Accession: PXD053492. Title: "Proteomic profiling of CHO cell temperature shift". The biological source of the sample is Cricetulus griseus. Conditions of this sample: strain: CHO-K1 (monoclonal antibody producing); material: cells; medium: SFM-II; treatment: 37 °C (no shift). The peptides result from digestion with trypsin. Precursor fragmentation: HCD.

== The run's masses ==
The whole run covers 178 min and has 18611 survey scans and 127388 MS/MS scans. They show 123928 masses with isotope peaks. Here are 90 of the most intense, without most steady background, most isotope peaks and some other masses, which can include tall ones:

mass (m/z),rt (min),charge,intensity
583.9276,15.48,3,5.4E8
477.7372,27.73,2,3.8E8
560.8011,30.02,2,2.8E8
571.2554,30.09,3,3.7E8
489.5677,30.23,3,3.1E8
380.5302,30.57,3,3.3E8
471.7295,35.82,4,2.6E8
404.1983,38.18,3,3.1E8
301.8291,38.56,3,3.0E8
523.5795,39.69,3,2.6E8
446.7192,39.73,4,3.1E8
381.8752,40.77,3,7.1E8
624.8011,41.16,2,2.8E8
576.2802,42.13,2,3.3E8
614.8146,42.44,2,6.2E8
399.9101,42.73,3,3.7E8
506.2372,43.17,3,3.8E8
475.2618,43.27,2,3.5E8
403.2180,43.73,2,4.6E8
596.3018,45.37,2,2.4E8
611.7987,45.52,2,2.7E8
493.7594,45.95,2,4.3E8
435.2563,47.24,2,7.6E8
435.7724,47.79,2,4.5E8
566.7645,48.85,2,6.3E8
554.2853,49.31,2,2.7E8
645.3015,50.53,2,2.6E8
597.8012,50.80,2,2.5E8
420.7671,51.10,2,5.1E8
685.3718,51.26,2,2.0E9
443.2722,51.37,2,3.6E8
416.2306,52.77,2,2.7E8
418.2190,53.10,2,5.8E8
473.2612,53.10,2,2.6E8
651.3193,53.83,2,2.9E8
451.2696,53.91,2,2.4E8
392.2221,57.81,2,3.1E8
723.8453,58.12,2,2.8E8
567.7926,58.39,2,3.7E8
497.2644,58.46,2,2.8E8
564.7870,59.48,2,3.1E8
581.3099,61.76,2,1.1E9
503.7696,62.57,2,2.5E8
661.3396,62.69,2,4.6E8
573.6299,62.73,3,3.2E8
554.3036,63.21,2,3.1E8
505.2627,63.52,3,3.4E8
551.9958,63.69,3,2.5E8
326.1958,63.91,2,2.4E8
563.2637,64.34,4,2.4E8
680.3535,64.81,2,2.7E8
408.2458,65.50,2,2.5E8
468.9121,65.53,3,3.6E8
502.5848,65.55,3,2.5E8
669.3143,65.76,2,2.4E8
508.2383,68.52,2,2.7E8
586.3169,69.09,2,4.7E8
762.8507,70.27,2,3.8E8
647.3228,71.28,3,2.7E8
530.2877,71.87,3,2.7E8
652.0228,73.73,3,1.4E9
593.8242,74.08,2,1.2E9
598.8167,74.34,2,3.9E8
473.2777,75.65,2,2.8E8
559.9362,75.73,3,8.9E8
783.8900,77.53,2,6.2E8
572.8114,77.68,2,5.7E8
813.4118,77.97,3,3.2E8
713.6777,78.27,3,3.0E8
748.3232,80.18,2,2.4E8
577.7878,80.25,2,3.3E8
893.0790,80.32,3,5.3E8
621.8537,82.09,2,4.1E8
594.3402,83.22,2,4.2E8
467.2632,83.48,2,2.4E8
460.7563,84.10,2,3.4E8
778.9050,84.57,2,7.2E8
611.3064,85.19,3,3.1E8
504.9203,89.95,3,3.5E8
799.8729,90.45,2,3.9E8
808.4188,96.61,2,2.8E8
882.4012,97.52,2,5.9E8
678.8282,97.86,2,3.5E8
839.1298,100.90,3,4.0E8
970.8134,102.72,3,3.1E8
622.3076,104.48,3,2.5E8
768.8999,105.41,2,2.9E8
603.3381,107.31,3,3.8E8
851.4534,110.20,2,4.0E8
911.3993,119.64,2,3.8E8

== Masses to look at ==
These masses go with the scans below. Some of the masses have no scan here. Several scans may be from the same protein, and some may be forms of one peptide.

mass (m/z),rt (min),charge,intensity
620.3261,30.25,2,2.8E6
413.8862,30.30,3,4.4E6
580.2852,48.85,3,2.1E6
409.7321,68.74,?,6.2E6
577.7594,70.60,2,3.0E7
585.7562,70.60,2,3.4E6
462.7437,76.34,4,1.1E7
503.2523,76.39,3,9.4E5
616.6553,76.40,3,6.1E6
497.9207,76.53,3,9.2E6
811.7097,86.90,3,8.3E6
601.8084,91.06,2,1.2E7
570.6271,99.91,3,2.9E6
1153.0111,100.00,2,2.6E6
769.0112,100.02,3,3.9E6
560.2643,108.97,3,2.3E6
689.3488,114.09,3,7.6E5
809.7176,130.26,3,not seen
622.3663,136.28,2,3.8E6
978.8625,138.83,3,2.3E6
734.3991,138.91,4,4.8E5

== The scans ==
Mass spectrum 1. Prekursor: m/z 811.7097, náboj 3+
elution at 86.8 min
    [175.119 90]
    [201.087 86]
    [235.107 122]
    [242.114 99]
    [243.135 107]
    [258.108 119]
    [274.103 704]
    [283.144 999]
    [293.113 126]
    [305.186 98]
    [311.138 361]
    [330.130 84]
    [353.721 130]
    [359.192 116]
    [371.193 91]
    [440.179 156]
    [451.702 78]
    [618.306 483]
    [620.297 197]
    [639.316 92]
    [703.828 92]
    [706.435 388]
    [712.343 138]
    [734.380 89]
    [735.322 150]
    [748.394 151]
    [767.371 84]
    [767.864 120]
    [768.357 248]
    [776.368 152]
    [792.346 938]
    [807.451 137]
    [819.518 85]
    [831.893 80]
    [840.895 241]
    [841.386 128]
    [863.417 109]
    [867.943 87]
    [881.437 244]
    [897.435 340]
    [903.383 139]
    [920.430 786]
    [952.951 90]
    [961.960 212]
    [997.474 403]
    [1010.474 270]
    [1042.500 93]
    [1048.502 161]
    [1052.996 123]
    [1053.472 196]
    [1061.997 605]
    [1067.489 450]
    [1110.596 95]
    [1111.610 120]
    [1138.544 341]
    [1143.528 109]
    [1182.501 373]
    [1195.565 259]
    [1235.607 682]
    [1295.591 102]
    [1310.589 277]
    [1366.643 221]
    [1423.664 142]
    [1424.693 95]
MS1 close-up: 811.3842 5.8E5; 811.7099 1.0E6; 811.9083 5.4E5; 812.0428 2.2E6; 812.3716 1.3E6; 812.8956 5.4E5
Proposed peptides: {"KFYEAELEQLDFQGDTEQSR": "confident"}
From: Serpin B6 (LOC100760352, A0A8C2M7B0)
Explained peaks: y1 175.119 | internal GDT 274.103 | internal EAE 330.130 | internal LEQ 371.193 | internal FYE 440.179 | y8-H2O^2 451.702 | y5 620.297 | b5 639.316 | y6 735.322 | b6 768.357 | y7 792.346 | b14-H2O^2 840.895 | b14-NH3^2 841.386 | b7-H2O 863.417 | b7 881.437 | y8-NH3 903.383 | b8 1010.474 | y9 1067.489 | b9 1138.544 | y10 1182.501 | y11 1295.591 | b11 1366.643 | y12 1423.664

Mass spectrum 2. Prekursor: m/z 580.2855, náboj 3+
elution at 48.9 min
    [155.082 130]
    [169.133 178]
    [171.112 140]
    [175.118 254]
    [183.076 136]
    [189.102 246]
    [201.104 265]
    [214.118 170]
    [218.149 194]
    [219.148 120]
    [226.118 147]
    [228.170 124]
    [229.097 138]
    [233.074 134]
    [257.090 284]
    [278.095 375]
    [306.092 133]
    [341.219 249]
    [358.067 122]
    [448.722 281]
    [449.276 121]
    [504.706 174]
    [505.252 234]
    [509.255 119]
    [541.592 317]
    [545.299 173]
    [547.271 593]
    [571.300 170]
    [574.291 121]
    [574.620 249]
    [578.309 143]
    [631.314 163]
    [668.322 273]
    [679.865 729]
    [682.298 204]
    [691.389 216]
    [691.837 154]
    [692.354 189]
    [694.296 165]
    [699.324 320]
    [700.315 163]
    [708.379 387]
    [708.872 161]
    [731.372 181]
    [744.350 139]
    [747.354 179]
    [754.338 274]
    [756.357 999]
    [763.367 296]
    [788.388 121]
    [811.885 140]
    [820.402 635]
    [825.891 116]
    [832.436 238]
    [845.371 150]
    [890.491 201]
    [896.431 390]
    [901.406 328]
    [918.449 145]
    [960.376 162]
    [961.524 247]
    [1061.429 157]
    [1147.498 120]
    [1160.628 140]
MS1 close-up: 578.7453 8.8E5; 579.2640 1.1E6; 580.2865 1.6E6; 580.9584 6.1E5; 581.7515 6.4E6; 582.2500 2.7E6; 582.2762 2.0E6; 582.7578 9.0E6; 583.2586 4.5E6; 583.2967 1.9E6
Proposed peptides: {"VNKDEEKPVQMM[+15.9949]FK": "possible", "VNKDEEKPVQM[+15.9949]MFK": "possible"}
From: Serpin B6 (LOC100760352, A0A8C2M7B0)
Explained peaks for the leading candidate: b2 214.118 | y7^2 448.722 | y11^2 699.324 | y5 700.315 | y12-CH4SO^2 731.372 | y12^2 763.367 | y13-NH3^2 811.885 | y7-CH4SO 832.436 | y7 896.431

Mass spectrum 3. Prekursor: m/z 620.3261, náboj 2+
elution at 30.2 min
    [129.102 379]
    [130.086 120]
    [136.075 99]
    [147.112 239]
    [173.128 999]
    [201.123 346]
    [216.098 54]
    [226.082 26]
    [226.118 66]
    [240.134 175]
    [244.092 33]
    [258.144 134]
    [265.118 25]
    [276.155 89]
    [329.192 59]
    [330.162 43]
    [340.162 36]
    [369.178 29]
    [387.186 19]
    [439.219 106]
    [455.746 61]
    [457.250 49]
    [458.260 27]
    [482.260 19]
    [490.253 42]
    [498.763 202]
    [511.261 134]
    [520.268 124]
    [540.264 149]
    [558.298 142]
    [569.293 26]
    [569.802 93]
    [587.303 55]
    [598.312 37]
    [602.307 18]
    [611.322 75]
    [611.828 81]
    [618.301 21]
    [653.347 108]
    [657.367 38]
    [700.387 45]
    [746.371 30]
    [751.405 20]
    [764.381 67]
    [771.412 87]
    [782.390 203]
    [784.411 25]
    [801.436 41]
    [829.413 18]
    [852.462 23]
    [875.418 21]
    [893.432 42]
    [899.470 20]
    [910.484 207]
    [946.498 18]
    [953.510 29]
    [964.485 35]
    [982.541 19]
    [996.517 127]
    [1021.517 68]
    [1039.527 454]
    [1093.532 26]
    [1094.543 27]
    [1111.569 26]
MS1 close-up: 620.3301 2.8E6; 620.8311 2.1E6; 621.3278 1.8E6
Proposed peptides: {"TVEKEITYEK": "confident"}
From: Serpin B6 (LOC100760352, A0A8C2M7B0)
Explained peaks: y1-H2O 129.102 | y1-NH3 130.086 | imm Y 136.075 | y1 147.112 | a2 173.128 | b2 201.123 | y2-H2O 258.144 | internal TY 265.118 | y2 276.155 | b3 330.162 | internal EKE-H2O 369.178 | internal EKE 387.186 | y3 439.219 | y7^2 455.746 | b4 458.260 | y8-H2O^2 511.261 | y8^2 520.268 | y4 540.264 | b5-H2O 569.293 | y9^2 569.802 | b5 587.303 | p-H2O^2 611.322 | p-H2O^2 isotope 611.828 | y5 653.347 | b6 700.387 | y6-H2O 764.381 | y6 782.390 | b7-NH3 784.411 | b7 801.436 | y7 910.484 | y8-H2O 1021.517 | y8 1039.527 | b9 1093.532 | b9 isotope 1094.543
Apparently also in the isolation window: NEPQNVTGAPGR/2 at m/z 620.30, with b2 244.092 | y3 329.192 | y5 457.250 | y6 558.298 | y7 657.367 | y8 771.412 | y9 899.470 | y10 996.517

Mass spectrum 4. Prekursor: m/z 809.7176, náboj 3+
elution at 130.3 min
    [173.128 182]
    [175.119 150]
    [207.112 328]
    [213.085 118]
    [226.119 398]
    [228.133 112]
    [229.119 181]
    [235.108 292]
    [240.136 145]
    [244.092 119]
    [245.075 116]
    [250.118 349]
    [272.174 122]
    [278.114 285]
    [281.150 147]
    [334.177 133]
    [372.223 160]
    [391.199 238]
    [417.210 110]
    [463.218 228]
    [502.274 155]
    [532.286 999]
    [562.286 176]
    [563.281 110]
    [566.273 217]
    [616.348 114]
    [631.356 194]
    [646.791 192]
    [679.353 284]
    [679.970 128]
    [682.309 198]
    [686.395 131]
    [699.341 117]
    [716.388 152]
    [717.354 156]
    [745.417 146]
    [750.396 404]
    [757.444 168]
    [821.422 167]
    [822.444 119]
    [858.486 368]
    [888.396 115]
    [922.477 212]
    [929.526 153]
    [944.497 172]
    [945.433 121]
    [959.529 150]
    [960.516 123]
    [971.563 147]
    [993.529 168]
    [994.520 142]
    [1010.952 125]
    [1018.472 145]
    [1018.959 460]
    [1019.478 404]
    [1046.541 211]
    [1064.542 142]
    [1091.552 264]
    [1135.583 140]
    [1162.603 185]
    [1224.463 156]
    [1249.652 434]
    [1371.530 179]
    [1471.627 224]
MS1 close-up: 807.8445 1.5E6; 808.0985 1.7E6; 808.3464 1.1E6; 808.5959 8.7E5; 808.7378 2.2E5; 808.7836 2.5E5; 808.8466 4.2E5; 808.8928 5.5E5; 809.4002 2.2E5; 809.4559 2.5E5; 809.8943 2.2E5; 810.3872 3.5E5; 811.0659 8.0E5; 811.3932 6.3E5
Proposed peptides: {"SFVEVNEEGTEAAAATAAIIM[+15.9949]MR": "possible", "SFVEVNEEGTEAAAATAAIIMM[+15.9949]R": "possible"}
From: Serpin B6 (LOC100760352, A0A8C2M7B0)
Explained peaks for the leading candidate: y1 175.119 | a2 207.112 | b2 235.108 | b3 334.177 | b4 463.218 | b5 562.286 | y4 566.273 | y5 679.353 | y6-CH4SO 686.395 | y6 750.396 | y7 821.422 | y8-CH4SO 858.486 | y8 922.477 | y9 993.529 | y10-H2O 1046.541 | y10 1064.542 | y11 1135.583

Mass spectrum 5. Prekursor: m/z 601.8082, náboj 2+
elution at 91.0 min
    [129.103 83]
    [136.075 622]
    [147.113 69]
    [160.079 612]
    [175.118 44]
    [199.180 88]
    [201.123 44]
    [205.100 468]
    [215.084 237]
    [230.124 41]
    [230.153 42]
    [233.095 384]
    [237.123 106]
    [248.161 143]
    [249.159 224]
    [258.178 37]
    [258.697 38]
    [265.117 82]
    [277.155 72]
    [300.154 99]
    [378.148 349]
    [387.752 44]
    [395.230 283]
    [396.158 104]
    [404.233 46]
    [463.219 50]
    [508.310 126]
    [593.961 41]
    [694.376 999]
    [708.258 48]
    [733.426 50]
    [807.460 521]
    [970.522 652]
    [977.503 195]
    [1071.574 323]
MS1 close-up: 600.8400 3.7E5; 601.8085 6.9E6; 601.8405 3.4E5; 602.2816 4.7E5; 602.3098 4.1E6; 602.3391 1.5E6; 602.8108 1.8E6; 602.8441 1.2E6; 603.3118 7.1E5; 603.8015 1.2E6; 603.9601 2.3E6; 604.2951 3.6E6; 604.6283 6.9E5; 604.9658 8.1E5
Proposed peptides: {"MTYIGEIFTK": "confident"}
From: Serpin B6 (LOC100760352, A0A8C2M7B0)
Explained peaks: y1-H2O 129.103 | imm Y 136.075 | y1 147.113 | a2 205.100 | b2-H2O 215.084 | b2 233.095 | internal TY-CO 237.123 | y2 248.161 | internal YI-CO 249.159 | internal TY 265.117 | internal YI 277.155 | internal IGE 300.154 | b3-H2O 378.148 | y3 395.230 | b3 396.158 | y7^2 404.233 | internal YIGE 463.219 | y4 508.310 | y6 694.376 | y7 807.460 | y8 970.522 | y9 1071.574

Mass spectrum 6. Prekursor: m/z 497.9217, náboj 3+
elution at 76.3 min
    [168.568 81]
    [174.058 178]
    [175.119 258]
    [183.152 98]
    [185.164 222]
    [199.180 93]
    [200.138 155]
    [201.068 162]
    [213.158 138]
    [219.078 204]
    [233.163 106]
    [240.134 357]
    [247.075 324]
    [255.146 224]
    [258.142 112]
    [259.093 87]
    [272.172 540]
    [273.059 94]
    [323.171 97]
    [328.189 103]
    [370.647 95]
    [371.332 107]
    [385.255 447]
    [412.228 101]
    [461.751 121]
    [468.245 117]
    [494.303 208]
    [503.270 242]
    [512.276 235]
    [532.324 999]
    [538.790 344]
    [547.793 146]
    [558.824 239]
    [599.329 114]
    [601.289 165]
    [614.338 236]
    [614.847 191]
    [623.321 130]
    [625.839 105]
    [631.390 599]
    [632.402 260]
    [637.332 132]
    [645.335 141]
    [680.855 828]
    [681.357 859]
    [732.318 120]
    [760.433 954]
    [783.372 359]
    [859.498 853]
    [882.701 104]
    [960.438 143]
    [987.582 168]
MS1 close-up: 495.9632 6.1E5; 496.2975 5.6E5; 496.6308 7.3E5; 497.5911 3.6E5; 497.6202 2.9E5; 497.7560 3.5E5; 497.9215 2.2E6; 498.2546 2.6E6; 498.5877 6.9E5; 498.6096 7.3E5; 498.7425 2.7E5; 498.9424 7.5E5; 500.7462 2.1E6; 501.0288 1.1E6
Proposed peptides: {"MDEEKVEVFLPR": "confident"}
From: Serpin B6 (LOC100760352, A0A8C2M7B0)
Explained peaks: y1 175.119 | a2 219.078 | internal EK-H2O 240.134 | b2 247.075 | y2-NH3 255.146 | internal EK 258.142 | internal EE 259.093 | y2 272.172 | internal VEV 328.189 | y3 385.255 | y8^2 494.303 | y4 532.324 | y9^2 558.824 | y10-H2O^2 614.338 | y5 631.390 | y11^2 680.855 | y11^2 isotope 681.357 | b6 732.318 | y6 760.433 | y7 859.498 | b8 960.438

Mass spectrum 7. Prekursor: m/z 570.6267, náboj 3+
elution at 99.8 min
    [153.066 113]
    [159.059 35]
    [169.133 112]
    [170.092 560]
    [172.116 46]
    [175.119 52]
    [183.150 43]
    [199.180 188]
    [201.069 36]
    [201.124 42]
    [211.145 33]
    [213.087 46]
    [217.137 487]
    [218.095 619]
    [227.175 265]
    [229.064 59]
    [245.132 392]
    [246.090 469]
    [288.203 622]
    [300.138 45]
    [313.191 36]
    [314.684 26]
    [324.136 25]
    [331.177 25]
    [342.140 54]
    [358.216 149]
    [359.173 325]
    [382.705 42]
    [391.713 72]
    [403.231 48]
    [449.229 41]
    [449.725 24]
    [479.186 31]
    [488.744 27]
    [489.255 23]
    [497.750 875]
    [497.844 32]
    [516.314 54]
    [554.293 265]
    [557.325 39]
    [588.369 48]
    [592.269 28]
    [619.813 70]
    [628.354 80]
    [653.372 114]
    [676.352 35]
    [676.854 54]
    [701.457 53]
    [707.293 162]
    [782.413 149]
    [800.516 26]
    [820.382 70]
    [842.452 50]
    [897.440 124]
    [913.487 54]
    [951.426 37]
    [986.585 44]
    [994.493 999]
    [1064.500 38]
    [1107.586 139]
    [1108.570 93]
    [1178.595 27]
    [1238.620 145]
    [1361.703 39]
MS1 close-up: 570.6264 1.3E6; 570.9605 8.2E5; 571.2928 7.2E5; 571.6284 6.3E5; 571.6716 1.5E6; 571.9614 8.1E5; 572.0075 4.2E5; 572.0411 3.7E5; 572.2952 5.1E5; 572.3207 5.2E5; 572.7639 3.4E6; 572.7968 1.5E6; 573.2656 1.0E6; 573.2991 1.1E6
Proposed peptides: {"NMIIMLPDEHIDLR": "confident"}
From: Serpin B6 (LOC100760352, A0A8C2M7B0)
Explained peaks: y1 175.119 | internal LP-CO 183.150 | internal II-CO 199.180 | internal LP 211.145 | internal PD 213.087 | internal MI-CO 217.137 | a2 218.095 | internal II 227.175 | b2-NH3 229.064 | internal MI 245.132 | b2 246.090 | y2 288.203 | a3 331.177 | internal MII 358.216 | b3 359.173 | y6-H2O^2 382.705 | y6^2 391.713 | y3 403.231 | y7^2 449.229 | internal PDEH 479.186 | y8-H2O^2 488.744 | internal MIIM 489.255 | y8^2 497.750 | y4 516.314 | y9^2 554.293 | internal PDEHI 592.269 | y10^2 619.813 | y5 653.372 | y11^2 676.352 | y11^2 isotope 676.854 | y6 782.413 | y7 897.440 | y8 994.493 | y9 1107.586 | y10 1238.620

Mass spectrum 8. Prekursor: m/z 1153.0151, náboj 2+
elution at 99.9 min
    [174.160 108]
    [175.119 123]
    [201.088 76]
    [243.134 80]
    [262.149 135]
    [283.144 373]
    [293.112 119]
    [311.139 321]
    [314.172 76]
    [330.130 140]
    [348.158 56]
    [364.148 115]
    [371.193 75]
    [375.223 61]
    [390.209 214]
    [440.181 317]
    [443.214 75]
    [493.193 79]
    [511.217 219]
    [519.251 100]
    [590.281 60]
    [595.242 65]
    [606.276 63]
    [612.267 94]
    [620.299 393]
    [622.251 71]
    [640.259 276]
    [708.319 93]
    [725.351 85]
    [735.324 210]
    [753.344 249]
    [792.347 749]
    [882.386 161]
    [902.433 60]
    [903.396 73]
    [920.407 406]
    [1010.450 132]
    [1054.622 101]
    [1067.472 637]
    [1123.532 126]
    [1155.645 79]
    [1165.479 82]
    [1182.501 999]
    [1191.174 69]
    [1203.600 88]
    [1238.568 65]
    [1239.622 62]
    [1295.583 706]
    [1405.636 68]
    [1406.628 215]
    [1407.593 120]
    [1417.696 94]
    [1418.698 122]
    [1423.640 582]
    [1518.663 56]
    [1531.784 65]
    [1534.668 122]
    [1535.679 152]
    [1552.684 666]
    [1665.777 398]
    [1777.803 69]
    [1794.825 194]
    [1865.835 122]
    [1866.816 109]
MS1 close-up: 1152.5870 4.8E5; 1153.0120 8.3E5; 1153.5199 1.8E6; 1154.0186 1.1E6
Relative to scan 1, the neutral mass is about 128.09 Da lighter. The peaks in common include that scan's y1, y5, y6, y7, y9, y10, y11 and y12. Shifted by that mass: that scan's b5 to 511.217 (b4 here), b6 to 640.259 (b5 here), b7 to 753.344 (b6 here), b8 to 882.386 (b7 here), b9 to 1010.450 (b8 here).
Proposed peptides: {"FYEAELEQLDFQGDTEQSR": "confident"}
From: Serpin B6 (LOC100760352, A0A8C2M7B0)
Explained peaks: y1 175.119 | internal EA 201.088 | internal EL 243.134 | y2 262.149 | a2 283.144 | internal YE 293.112 | b2 311.139 | internal AEL 314.172 | internal EAE 330.130 | internal YEA 364.148 | internal LEQ 371.193 | y3 390.209 | b3 440.181 | internal EAEL 443.214 | internal YEAE 493.193 | b4 511.217 | y4 519.251 | a5 612.267 | y5 620.299 | b5-H2O 622.251 | b5 640.259 | a6 725.351 | y6 735.324 | b6 753.344 | y7 792.347 | b7 882.386 | y8 920.407 | b8 1010.450 | y9 1067.472 | b9 1123.532 | y10-NH3 1165.479 | y10 1182.501 | y11 1295.583 | y12-H2O 1405.636 | y12-NH3 1406.628 | y12 1423.640 | y13-H2O 1534.668 | y13-H2O isotope 1535.679 | y13 1552.684 | y14 1665.777 | y15 1794.825 | y16 1865.835

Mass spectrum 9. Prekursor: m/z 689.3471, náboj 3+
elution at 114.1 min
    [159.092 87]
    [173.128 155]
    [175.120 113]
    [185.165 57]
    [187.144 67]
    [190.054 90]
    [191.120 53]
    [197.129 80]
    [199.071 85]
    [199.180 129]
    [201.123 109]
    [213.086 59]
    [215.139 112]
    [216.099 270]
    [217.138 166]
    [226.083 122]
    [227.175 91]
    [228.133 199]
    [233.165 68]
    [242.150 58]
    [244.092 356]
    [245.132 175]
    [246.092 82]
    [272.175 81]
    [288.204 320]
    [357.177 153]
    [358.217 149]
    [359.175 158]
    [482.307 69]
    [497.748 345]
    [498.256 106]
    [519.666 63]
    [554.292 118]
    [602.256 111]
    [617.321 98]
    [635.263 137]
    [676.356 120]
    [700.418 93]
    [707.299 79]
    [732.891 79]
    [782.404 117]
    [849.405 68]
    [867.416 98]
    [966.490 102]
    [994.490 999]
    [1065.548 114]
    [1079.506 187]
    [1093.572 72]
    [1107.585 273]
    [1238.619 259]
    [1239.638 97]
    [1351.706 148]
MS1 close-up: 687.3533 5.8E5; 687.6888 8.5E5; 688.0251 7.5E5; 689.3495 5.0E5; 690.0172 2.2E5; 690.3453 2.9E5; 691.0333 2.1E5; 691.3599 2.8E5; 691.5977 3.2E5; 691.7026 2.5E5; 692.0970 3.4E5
Against scan 7, this peptide measures about 356.16 Da heavier. Shared peaks include that scan's y2, y6, y8, y8^2, y9, y9^2, y10 and y11^2. Moved by the same mass: that scan's b2 to 602.256 (b5 here).
Proposed peptides: {"NELNMIIMLPDEHIDLR": "confident"}
From: Serpin B6 (LOC100760352, A0A8C2M7B0)
Explained peaks: y1 175.120 | internal II-CO 199.180 | internal PD 213.086 | a2 216.099 | internal MI-CO 217.138 | b2-H2O 226.083 | internal II 227.175 | internal LN 228.133 | b2 244.092 | internal MI 245.132 | internal NM 246.092 | y2 288.204 | b3 357.177 | internal MII 358.217 | internal LNM 359.175 | y8^2 497.748 | y9^2 554.292 | b5 602.256 | y11^2 676.356 | internal PDEHID 707.299 | y12^2 732.891 | y6 782.404 | y8 994.490 | y9 1107.585 | y10 1238.619 | y11 1351.706

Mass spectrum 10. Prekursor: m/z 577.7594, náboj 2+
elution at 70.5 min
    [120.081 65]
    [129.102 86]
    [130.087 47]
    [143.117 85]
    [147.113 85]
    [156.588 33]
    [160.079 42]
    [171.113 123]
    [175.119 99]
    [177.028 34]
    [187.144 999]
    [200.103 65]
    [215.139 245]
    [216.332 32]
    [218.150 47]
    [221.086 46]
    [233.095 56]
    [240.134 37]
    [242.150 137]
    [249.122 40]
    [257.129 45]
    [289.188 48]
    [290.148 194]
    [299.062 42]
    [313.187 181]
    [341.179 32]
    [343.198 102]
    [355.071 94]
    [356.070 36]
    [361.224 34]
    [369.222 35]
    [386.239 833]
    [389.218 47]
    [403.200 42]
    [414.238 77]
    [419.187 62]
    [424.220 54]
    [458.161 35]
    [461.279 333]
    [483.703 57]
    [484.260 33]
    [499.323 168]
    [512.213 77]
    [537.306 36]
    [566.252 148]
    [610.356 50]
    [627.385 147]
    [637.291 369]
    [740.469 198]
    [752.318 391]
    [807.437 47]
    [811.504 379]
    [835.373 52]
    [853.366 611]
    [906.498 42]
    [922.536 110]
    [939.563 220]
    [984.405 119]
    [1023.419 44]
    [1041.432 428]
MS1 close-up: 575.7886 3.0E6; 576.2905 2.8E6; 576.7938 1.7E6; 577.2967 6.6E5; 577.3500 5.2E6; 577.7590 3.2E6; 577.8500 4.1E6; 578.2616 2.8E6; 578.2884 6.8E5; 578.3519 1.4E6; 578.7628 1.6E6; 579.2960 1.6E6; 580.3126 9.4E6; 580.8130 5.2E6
Proposed peptides: {"LGMTDAFEDR": "confident"}
From: Serpin B6 (LOC100760352, A0A8C2M7B0)
Explained peaks: imm F 120.081 | a2 143.117 | b2 171.113 | y1 175.119 | y2 290.148 | b4 403.200 | y3 419.187 | y8-H2O^2 483.703 | y9-H2O^2 512.213 | y4 566.252 | y5 637.291 | y6 752.318 | y7 853.366 | y8 984.405 | y9-H2O 1023.419 | y9 1041.432

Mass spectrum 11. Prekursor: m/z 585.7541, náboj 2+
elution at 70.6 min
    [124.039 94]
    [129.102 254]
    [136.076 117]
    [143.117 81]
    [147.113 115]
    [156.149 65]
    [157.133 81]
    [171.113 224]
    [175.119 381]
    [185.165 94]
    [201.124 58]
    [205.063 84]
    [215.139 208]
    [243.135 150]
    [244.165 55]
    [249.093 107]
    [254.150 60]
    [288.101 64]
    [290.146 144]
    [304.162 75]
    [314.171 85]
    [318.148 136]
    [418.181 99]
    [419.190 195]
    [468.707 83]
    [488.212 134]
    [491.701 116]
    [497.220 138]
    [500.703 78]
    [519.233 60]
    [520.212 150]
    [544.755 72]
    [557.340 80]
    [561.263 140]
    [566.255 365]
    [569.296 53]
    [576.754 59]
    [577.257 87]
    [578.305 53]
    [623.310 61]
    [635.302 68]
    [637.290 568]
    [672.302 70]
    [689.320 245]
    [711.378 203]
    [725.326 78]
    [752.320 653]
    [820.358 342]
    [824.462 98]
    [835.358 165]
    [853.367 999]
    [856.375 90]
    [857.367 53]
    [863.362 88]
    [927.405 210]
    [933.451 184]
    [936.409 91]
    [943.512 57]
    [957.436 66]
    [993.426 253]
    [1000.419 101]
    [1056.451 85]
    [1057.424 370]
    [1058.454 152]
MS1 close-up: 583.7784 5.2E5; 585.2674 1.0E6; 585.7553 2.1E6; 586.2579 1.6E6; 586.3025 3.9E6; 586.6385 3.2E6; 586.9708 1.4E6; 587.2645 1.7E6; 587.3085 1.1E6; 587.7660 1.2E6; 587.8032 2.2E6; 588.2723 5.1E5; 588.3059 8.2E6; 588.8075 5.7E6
Compared with scan 10, the neutral mass is about 15.99 Da heavier. Shared peaks include that scan's b2, y1, y2, y4, y5 and y7. Moved by the same mass: scan 10's b4 to 419.190, y9 to 1057.424.
Proposed peptides: {"LGM[+15.9949]TDAFEDR": "confident"}
From: Serpin B6 (LOC100760352, A0A8C2M7B0)
Explained peaks: a2 143.117 | b2 171.113 | y1 175.119 | internal GM[+15.9949] 205.063 | b3-CH4SO 254.150 | y2 290.146 | b3 318.148 | y7-H2O^2 418.181 | b4 419.190 | y8-CH4SO^2 468.707 | y8-H2O^2 491.701 | y8^2 500.703 | y9-H2O^2 520.212 | y4 566.255 | p-H2O^2 576.754 | y5 637.290 | b7 752.320 | y7-H2O 835.358 | y7 853.367 | b8-H2O 863.362 | y8-CH4SO 936.409 | y9-CH4SO 993.426 | y8 1000.419 | y9 1057.424
Apparently also in the isolation window: LEAMC[+57.0215]FDGVK/2 at m/z 585.27, with y1 147.113 | b2 243.135 | b3 314.171 | y6 725.326 | y8 927.405 | y9 1056.451

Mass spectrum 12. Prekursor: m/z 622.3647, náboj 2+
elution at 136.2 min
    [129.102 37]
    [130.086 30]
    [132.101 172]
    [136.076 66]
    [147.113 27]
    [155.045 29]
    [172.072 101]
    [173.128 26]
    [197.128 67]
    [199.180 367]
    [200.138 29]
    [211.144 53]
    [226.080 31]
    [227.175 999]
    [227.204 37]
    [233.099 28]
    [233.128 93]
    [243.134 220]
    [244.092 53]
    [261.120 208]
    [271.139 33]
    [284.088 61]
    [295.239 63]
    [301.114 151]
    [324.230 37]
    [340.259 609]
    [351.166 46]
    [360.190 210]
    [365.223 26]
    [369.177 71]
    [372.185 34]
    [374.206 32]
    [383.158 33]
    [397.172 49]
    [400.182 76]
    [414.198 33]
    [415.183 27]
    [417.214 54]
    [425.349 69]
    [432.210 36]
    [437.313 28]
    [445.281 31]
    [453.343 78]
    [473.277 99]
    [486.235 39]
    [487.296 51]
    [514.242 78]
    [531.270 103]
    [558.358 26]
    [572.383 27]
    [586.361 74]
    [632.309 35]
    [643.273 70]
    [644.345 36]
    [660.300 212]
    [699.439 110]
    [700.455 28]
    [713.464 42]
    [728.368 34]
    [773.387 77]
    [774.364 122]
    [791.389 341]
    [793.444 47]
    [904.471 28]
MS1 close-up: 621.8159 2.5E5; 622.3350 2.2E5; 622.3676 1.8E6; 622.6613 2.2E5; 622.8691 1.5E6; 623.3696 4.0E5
Proposed peptides: {"ILLLPYVGNEL": "confident"}
From: Serpin B6 (LOC100760352, A0A8C2M7B0)
Explained peaks: y1 132.101 | imm Y 136.076 | internal GN 172.072 | a2 199.180 | internal LP 211.144 | internal NE-H2O 226.080 | b2 227.175 | y2-H2O 243.134 | internal NE 244.092 | internal VGN 271.139 | internal GNE 301.114 | internal LLP 324.230 | b3 340.259 | internal PYV 360.190 | internal LPY 374.206 | internal VGNE 400.182 | y4-H2O 414.198 | y4-NH3 415.183 | internal PYVG 417.214 | a4 425.349 | y4 432.210 | internal LLLP 437.313 | b4 453.343 | internal LPYV 473.277 | y5-NH3 514.242 | y5 531.270 | internal PYVGNE 660.300 | b6 713.464 | y7-H2O 773.387 | y7-NH3 774.364 | y7 791.389 | y8 904.471

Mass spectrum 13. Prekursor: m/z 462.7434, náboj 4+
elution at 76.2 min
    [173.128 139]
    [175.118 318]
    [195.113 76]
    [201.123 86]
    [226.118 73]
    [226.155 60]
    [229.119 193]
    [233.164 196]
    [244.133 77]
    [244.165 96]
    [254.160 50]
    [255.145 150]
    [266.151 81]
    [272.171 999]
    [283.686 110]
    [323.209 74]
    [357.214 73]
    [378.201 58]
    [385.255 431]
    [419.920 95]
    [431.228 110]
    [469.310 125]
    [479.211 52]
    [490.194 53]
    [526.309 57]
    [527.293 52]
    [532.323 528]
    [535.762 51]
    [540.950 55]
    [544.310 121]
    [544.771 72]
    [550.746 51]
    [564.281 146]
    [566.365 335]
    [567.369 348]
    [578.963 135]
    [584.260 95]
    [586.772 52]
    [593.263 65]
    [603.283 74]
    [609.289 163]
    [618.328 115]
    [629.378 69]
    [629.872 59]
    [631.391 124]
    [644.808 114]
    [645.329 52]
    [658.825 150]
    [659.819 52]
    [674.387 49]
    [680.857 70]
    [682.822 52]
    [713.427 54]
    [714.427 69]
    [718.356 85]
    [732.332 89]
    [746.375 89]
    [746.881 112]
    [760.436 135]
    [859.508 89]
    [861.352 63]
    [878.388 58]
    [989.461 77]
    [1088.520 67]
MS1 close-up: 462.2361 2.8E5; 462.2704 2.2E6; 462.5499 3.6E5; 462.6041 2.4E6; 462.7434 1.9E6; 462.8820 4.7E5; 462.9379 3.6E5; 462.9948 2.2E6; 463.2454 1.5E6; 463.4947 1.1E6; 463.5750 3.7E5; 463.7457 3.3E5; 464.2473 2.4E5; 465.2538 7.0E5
Relative to scan 6, the neutral mass is about 356.20 Da heavier. Shared peaks include scan 6's y1, y2, y3, y4, y5, y6, y7 and y11^2. Shifted by that mass: that scan's b2 to 603.283 (b5 here), b6 to 1088.520 (b9 here).
Proposed peptides: {"LDKMDEEKVEVFLPR": "confident"}
From: Serpin B6 (LOC100760352, A0A8C2M7B0)
Explained peaks: y1 175.118 | a2 201.123 | b2 229.119 | y2-H2O 254.160 | y2-NH3 255.145 | y2 272.171 | b3 357.214 | y3 385.255 | internal DKMD 490.194 | y4 532.323 | b9-H2O^2 535.762 | b9^2 544.771 | y14^3 578.963 | b5 603.283 | b10^2 609.289 | y5 631.391 | b11^2 658.825 | y11^2 680.857 | b6 732.332 | y12^2 746.375 | y12^2 isotope 746.881 | y6 760.436 | y7 859.508 | b7 861.352 | b8 989.461 | b9 1088.520

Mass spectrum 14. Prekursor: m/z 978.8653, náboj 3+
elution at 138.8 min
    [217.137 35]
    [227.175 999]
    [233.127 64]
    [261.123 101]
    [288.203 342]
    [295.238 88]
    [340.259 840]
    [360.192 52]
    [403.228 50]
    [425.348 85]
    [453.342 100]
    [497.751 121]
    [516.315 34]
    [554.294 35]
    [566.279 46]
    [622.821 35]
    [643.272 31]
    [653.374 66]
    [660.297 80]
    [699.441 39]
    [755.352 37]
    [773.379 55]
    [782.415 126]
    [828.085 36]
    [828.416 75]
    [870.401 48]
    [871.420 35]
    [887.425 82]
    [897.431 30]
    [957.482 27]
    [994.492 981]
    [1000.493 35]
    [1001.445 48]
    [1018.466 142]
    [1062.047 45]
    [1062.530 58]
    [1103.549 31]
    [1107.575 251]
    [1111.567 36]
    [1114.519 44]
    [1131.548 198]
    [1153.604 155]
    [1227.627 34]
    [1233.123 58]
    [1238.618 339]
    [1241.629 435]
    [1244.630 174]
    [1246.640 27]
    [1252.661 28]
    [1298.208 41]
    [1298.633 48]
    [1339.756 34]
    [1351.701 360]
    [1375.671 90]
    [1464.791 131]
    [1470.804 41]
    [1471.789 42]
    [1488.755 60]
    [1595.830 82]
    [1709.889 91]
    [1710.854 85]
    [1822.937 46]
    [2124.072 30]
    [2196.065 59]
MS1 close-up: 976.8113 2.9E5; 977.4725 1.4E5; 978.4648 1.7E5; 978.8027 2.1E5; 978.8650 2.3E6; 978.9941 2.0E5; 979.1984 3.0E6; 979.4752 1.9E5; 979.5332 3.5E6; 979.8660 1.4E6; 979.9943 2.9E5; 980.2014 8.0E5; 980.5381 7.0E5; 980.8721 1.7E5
Against scan 9, the neutral mass is about 868.55 Da heavier. Recurring here: that scan's y2, y6, y8, y8^2, y9, y9^2, y10 and y11. Moved by the same mass: scan 9's b5 to 1470.804 (b13 here).
Proposed peptides: {"ILLLPYVGNELNMIIMLPDEHIDLR": "confident"}
From: Serpin B6 (LOC100760352, A0A8C2M7B0)
Explained peaks: b2 227.175 | internal PY-CO 233.127 | internal PY 261.123 | y2 288.203 | b3 340.259 | internal PYV 360.192 | y3 403.228 | a4 425.348 | b4 453.342 | y8^2 497.751 | y4 516.315 | y9^2 554.294 | y5 653.374 | internal PYVGNE 660.297 | y6 782.415 | y7 897.431 | y8 994.492 | y18^2 1062.047 | y9 1107.575 | y19^2 1111.567 | y21-NH3^2 1233.123 | y10 1238.618 | y21^2 1241.629 | b12 1339.756 | y11 1351.701 | y12 1464.791 | b13 1470.804 | y13 1595.830 | y14 1709.889 | y15 1822.937

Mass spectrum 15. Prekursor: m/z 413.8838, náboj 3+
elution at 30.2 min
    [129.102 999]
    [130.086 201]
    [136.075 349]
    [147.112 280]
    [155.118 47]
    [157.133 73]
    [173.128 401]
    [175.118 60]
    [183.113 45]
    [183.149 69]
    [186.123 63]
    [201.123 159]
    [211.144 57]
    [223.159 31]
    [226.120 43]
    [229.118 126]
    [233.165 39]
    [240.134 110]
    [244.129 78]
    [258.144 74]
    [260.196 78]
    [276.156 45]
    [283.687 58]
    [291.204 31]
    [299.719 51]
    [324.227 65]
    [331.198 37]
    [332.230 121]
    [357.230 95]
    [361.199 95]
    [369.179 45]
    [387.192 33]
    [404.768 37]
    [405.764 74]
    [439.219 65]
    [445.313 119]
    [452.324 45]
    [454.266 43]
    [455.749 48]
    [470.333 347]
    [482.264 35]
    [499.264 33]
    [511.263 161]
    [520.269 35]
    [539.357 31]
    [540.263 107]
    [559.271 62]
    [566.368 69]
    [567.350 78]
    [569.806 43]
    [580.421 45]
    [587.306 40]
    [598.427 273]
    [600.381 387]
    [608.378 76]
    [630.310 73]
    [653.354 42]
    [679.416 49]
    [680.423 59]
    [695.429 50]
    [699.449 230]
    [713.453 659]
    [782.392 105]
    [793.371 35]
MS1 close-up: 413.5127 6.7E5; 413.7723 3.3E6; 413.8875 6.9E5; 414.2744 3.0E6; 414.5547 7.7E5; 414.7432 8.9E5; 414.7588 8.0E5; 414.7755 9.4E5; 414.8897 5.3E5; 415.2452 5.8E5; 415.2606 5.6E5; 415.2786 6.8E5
Same neutral mass as scan 3, in a different charge state and at about the same time. Recurring here: that scan's y2, y3, y4, y5, y6, y7^2, y8^2 and y9^2.
Proposed peptides: {"TVEKEITYEK": "confident"}
From: Serpin B6 (LOC100760352, A0A8C2M7B0)
Explained peaks: y1-H2O 129.102 | y1-NH3 130.086 | imm Y 136.075 | y1 147.112 | a2 173.128 | b2-H2O 183.113 | b2 201.123 | y2-H2O 258.144 | y2 276.156 | y3 439.219 | y7^2 455.749 | y8-H2O^2 511.263 | y8^2 520.269 | y4 540.263 | y9^2 569.806 | b5 587.306 | y5 653.354 | y6 782.392
Apparently also in the isolation window: IDKPILK/2 at m/z 413.77, with b2 229.118 | y2 260.196 | b4 454.266 | y4 470.333 | b5 567.350 | y5 598.427 | y6 713.453

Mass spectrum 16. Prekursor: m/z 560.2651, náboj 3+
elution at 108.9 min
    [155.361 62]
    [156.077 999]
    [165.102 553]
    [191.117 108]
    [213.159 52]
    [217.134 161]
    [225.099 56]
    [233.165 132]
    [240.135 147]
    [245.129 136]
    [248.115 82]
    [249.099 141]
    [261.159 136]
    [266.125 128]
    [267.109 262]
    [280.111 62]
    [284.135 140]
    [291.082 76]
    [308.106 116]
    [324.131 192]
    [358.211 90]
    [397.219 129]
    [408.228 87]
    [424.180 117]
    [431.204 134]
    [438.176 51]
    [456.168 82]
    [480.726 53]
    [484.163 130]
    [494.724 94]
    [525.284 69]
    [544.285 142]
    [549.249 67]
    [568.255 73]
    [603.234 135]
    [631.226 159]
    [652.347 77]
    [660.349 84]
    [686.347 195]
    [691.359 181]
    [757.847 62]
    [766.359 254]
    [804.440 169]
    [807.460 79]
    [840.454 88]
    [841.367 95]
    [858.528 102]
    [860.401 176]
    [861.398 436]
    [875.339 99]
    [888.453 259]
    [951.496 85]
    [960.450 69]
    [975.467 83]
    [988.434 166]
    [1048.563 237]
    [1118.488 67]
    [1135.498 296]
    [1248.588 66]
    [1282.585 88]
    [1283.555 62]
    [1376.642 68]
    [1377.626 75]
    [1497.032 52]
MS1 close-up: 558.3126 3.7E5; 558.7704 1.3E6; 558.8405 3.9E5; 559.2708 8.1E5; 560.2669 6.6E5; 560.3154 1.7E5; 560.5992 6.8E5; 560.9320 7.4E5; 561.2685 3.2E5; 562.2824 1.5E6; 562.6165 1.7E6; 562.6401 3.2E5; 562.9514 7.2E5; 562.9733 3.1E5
Proposed peptides: {"FC[+57.0215]ADHPFLFFIQH": "confident"}
From: Serpin B6 (LOC100760352, A0A8C2M7B0)
Explained peaks: y1 156.077 | internal PF-CO 217.134 | internal FL-CO 233.165 | internal PF 245.129 | internal FL 261.159 | y2-H2O 266.125 | y2-NH3 267.109 | a2 280.111 | y2 284.135 | b2 308.106 | internal ADH 324.131 | internal PFL 358.211 | y3 397.219 | internal FLF 408.228 | b7^2 438.176 | internal C[+57.0215]ADH 484.163 | b8^2 494.724 | y4 544.285 | b9^2 568.255 | a5 603.234 | b5 631.226 | internal PFLFF 652.347 | y11^2 686.347 | y5 691.359 | y12-NH3^2 757.847 | y12^2 766.359 | y6 804.440 | b7 875.339 | y7 951.496 | b8 988.434 | y8 1048.563 | b9 1135.498 | b10 1282.585 | b11-H2O 1377.626

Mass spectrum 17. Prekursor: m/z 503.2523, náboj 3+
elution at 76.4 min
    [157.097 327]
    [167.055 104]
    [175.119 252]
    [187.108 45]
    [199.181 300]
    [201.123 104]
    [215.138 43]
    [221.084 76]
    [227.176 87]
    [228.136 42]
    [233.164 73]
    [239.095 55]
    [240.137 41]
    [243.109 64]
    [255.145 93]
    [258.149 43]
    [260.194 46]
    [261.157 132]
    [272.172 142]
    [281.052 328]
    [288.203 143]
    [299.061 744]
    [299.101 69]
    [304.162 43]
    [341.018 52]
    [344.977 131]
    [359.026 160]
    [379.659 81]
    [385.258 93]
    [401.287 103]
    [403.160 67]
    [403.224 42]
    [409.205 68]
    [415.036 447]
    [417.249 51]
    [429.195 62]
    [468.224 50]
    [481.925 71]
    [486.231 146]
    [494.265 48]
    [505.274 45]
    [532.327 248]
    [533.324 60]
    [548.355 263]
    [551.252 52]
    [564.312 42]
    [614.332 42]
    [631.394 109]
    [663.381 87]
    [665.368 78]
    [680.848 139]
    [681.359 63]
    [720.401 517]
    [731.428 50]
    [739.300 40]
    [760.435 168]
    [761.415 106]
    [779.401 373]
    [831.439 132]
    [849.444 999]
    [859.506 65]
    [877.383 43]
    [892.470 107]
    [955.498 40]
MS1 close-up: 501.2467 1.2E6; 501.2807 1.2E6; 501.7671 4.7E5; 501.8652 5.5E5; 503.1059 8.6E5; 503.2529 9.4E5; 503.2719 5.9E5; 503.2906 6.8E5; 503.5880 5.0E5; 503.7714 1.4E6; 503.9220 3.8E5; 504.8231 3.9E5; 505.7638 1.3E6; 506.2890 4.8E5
Compared with scan 6, this peptide measures about 15.99 Da heavier. The peaks in common include that scan's y1, y2, y3, y4, y5, y6 and y7.
Proposed peptides: {"M[+15.9949]DEEKVEVFLPR": "confident"}
From: Serpin B6 (LOC100760352, A0A8C2M7B0)
Explained peaks: y1 175.119 | y2-NH3 255.145 | y4-NH3^2 258.149 | y2 272.172 | y3 385.258 | p-CH4SO^3 481.925 | y4 532.327 | y10-H2O^2 614.332 | y5 631.394 | y6 760.435 | y7 859.506

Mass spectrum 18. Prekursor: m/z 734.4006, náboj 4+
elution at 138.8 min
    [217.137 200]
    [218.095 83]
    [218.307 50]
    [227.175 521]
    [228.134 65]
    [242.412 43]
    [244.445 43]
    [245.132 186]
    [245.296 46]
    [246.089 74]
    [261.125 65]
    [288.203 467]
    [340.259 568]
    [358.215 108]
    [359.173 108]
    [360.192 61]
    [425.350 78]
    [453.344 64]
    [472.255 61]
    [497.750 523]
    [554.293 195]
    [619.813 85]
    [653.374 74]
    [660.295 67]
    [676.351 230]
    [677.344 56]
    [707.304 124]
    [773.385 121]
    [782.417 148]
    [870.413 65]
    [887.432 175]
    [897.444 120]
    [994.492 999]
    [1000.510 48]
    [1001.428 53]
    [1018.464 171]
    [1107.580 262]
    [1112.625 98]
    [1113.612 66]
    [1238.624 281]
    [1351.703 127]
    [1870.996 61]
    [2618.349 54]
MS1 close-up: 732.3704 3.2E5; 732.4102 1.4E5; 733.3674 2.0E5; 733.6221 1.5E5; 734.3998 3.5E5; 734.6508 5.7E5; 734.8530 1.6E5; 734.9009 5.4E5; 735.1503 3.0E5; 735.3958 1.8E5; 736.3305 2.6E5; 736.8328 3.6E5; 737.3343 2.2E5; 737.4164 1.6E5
Same neutral mass as scan 14, at another charge and at about the same time. Recurring here: that scan's y6, y7, y8, y8^2, y9, y9^2, y10 and y11.
Proposed peptides: {"ILLLPYVGNELNMIIMLPDEHIDLR": "confident"}
From: Serpin B6 (LOC100760352, A0A8C2M7B0)
Explained peaks: internal MI-CO 217.137 | internal NM-CO 218.095 | b2 227.175 | internal LN 228.134 | internal MI 245.132 | internal NM 246.089 | internal PY 261.125 | y2 288.203 | b3 340.259 | internal MII 358.215 | internal LNM 359.173 | internal PYV 360.192 | a4 425.350 | b4 453.344 | internal LNMI 472.255 | y8^2 497.750 | y9^2 554.293 | y10^2 619.813 | y5 653.374 | internal PYVGNE 660.295 | y11^2 676.351 | internal PDEHID 707.304 | y6 782.417 | y7 897.444 | y8 994.492 | y9 1107.580 | b10 1112.625 | y10 1238.624 | y11 1351.703

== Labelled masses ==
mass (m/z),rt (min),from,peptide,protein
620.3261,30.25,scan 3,TVEKEITYEK,Serpin B6 (A0A8C2M7B0)
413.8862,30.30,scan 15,TVEKEITYEK,Serpin B6 (A0A8C2M7B0)
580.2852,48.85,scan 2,VNKDEEKPVQMM[+15.9949]FK (site uncertain),Serpin B6 (A0A8C2M7B0)
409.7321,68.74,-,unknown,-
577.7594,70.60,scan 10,LGMTDAFEDR,Serpin B6 (A0A8C2M7B0)
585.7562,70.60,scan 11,LGM[+15.9949]TDAFEDR,Serpin B6 (A0A8C2M7B0)
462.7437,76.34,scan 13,LDKMDEEKVEVFLPR,Serpin B6 (A0A8C2M7B0)
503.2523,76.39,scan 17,M[+15.9949]DEEKVEVFLPR,Serpin B6 (A0A8C2M7B0)
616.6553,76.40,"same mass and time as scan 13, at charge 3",LDKMDEEKVEVFLPR,Serpin B6 (A0A8C2M7B0)
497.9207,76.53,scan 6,MDEEKVEVFLPR,Serpin B6 (A0A8C2M7B0)
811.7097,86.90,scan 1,KFYEAELEQLDFQGDTEQSR,Serpin B6 (A0A8C2M7B0)
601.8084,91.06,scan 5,MTYIGEIFTK,Serpin B6 (A0A8C2M7B0)
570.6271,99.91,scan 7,NMIIMLPDEHIDLR,Serpin B6 (A0A8C2M7B0)
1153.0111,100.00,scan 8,FYEAELEQLDFQGDTEQSR,Serpin B6 (A0A8C2M7B0)
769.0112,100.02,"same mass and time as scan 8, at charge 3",FYEAELEQLDFQGDTEQSR,Serpin B6 (A0A8C2M7B0)
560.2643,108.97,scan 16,FC[+57.0215]ADHPFLFFIQH,Serpin B6 (A0A8C2M7B0)
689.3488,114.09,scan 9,NELNMIIMLPDEHIDLR,Serpin B6 (A0A8C2M7B0)
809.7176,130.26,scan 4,SFVEVNEEGTEAAAATAAIIM[+15.9949]MR (site uncertain),Serpin B6 (A0A8C2M7B0)
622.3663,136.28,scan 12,ILLLPYVGNEL,Serpin B6 (A0A8C2M7B0)
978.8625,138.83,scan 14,ILLLPYVGNELNMIIMLPDEHIDLR,Serpin B6 (A0A8C2M7B0)
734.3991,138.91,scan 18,ILLLPYVGNELNMIIMLPDEHIDLR,Serpin B6 (A0A8C2M7B0)

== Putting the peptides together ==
- Scans 1, 2, 3, 4, 5, 6, 7, 8, 9, 10, 11, 12, 13, 14, 15, 16, 17 and 18: 14 peptides of Serpin B6 (LOC100760352, A0A8C2M7B0). These scans cover residues 135-154, 212-225, 231-275, 282-296, 312-321, 342-364 and 372-384 of its 399 residues.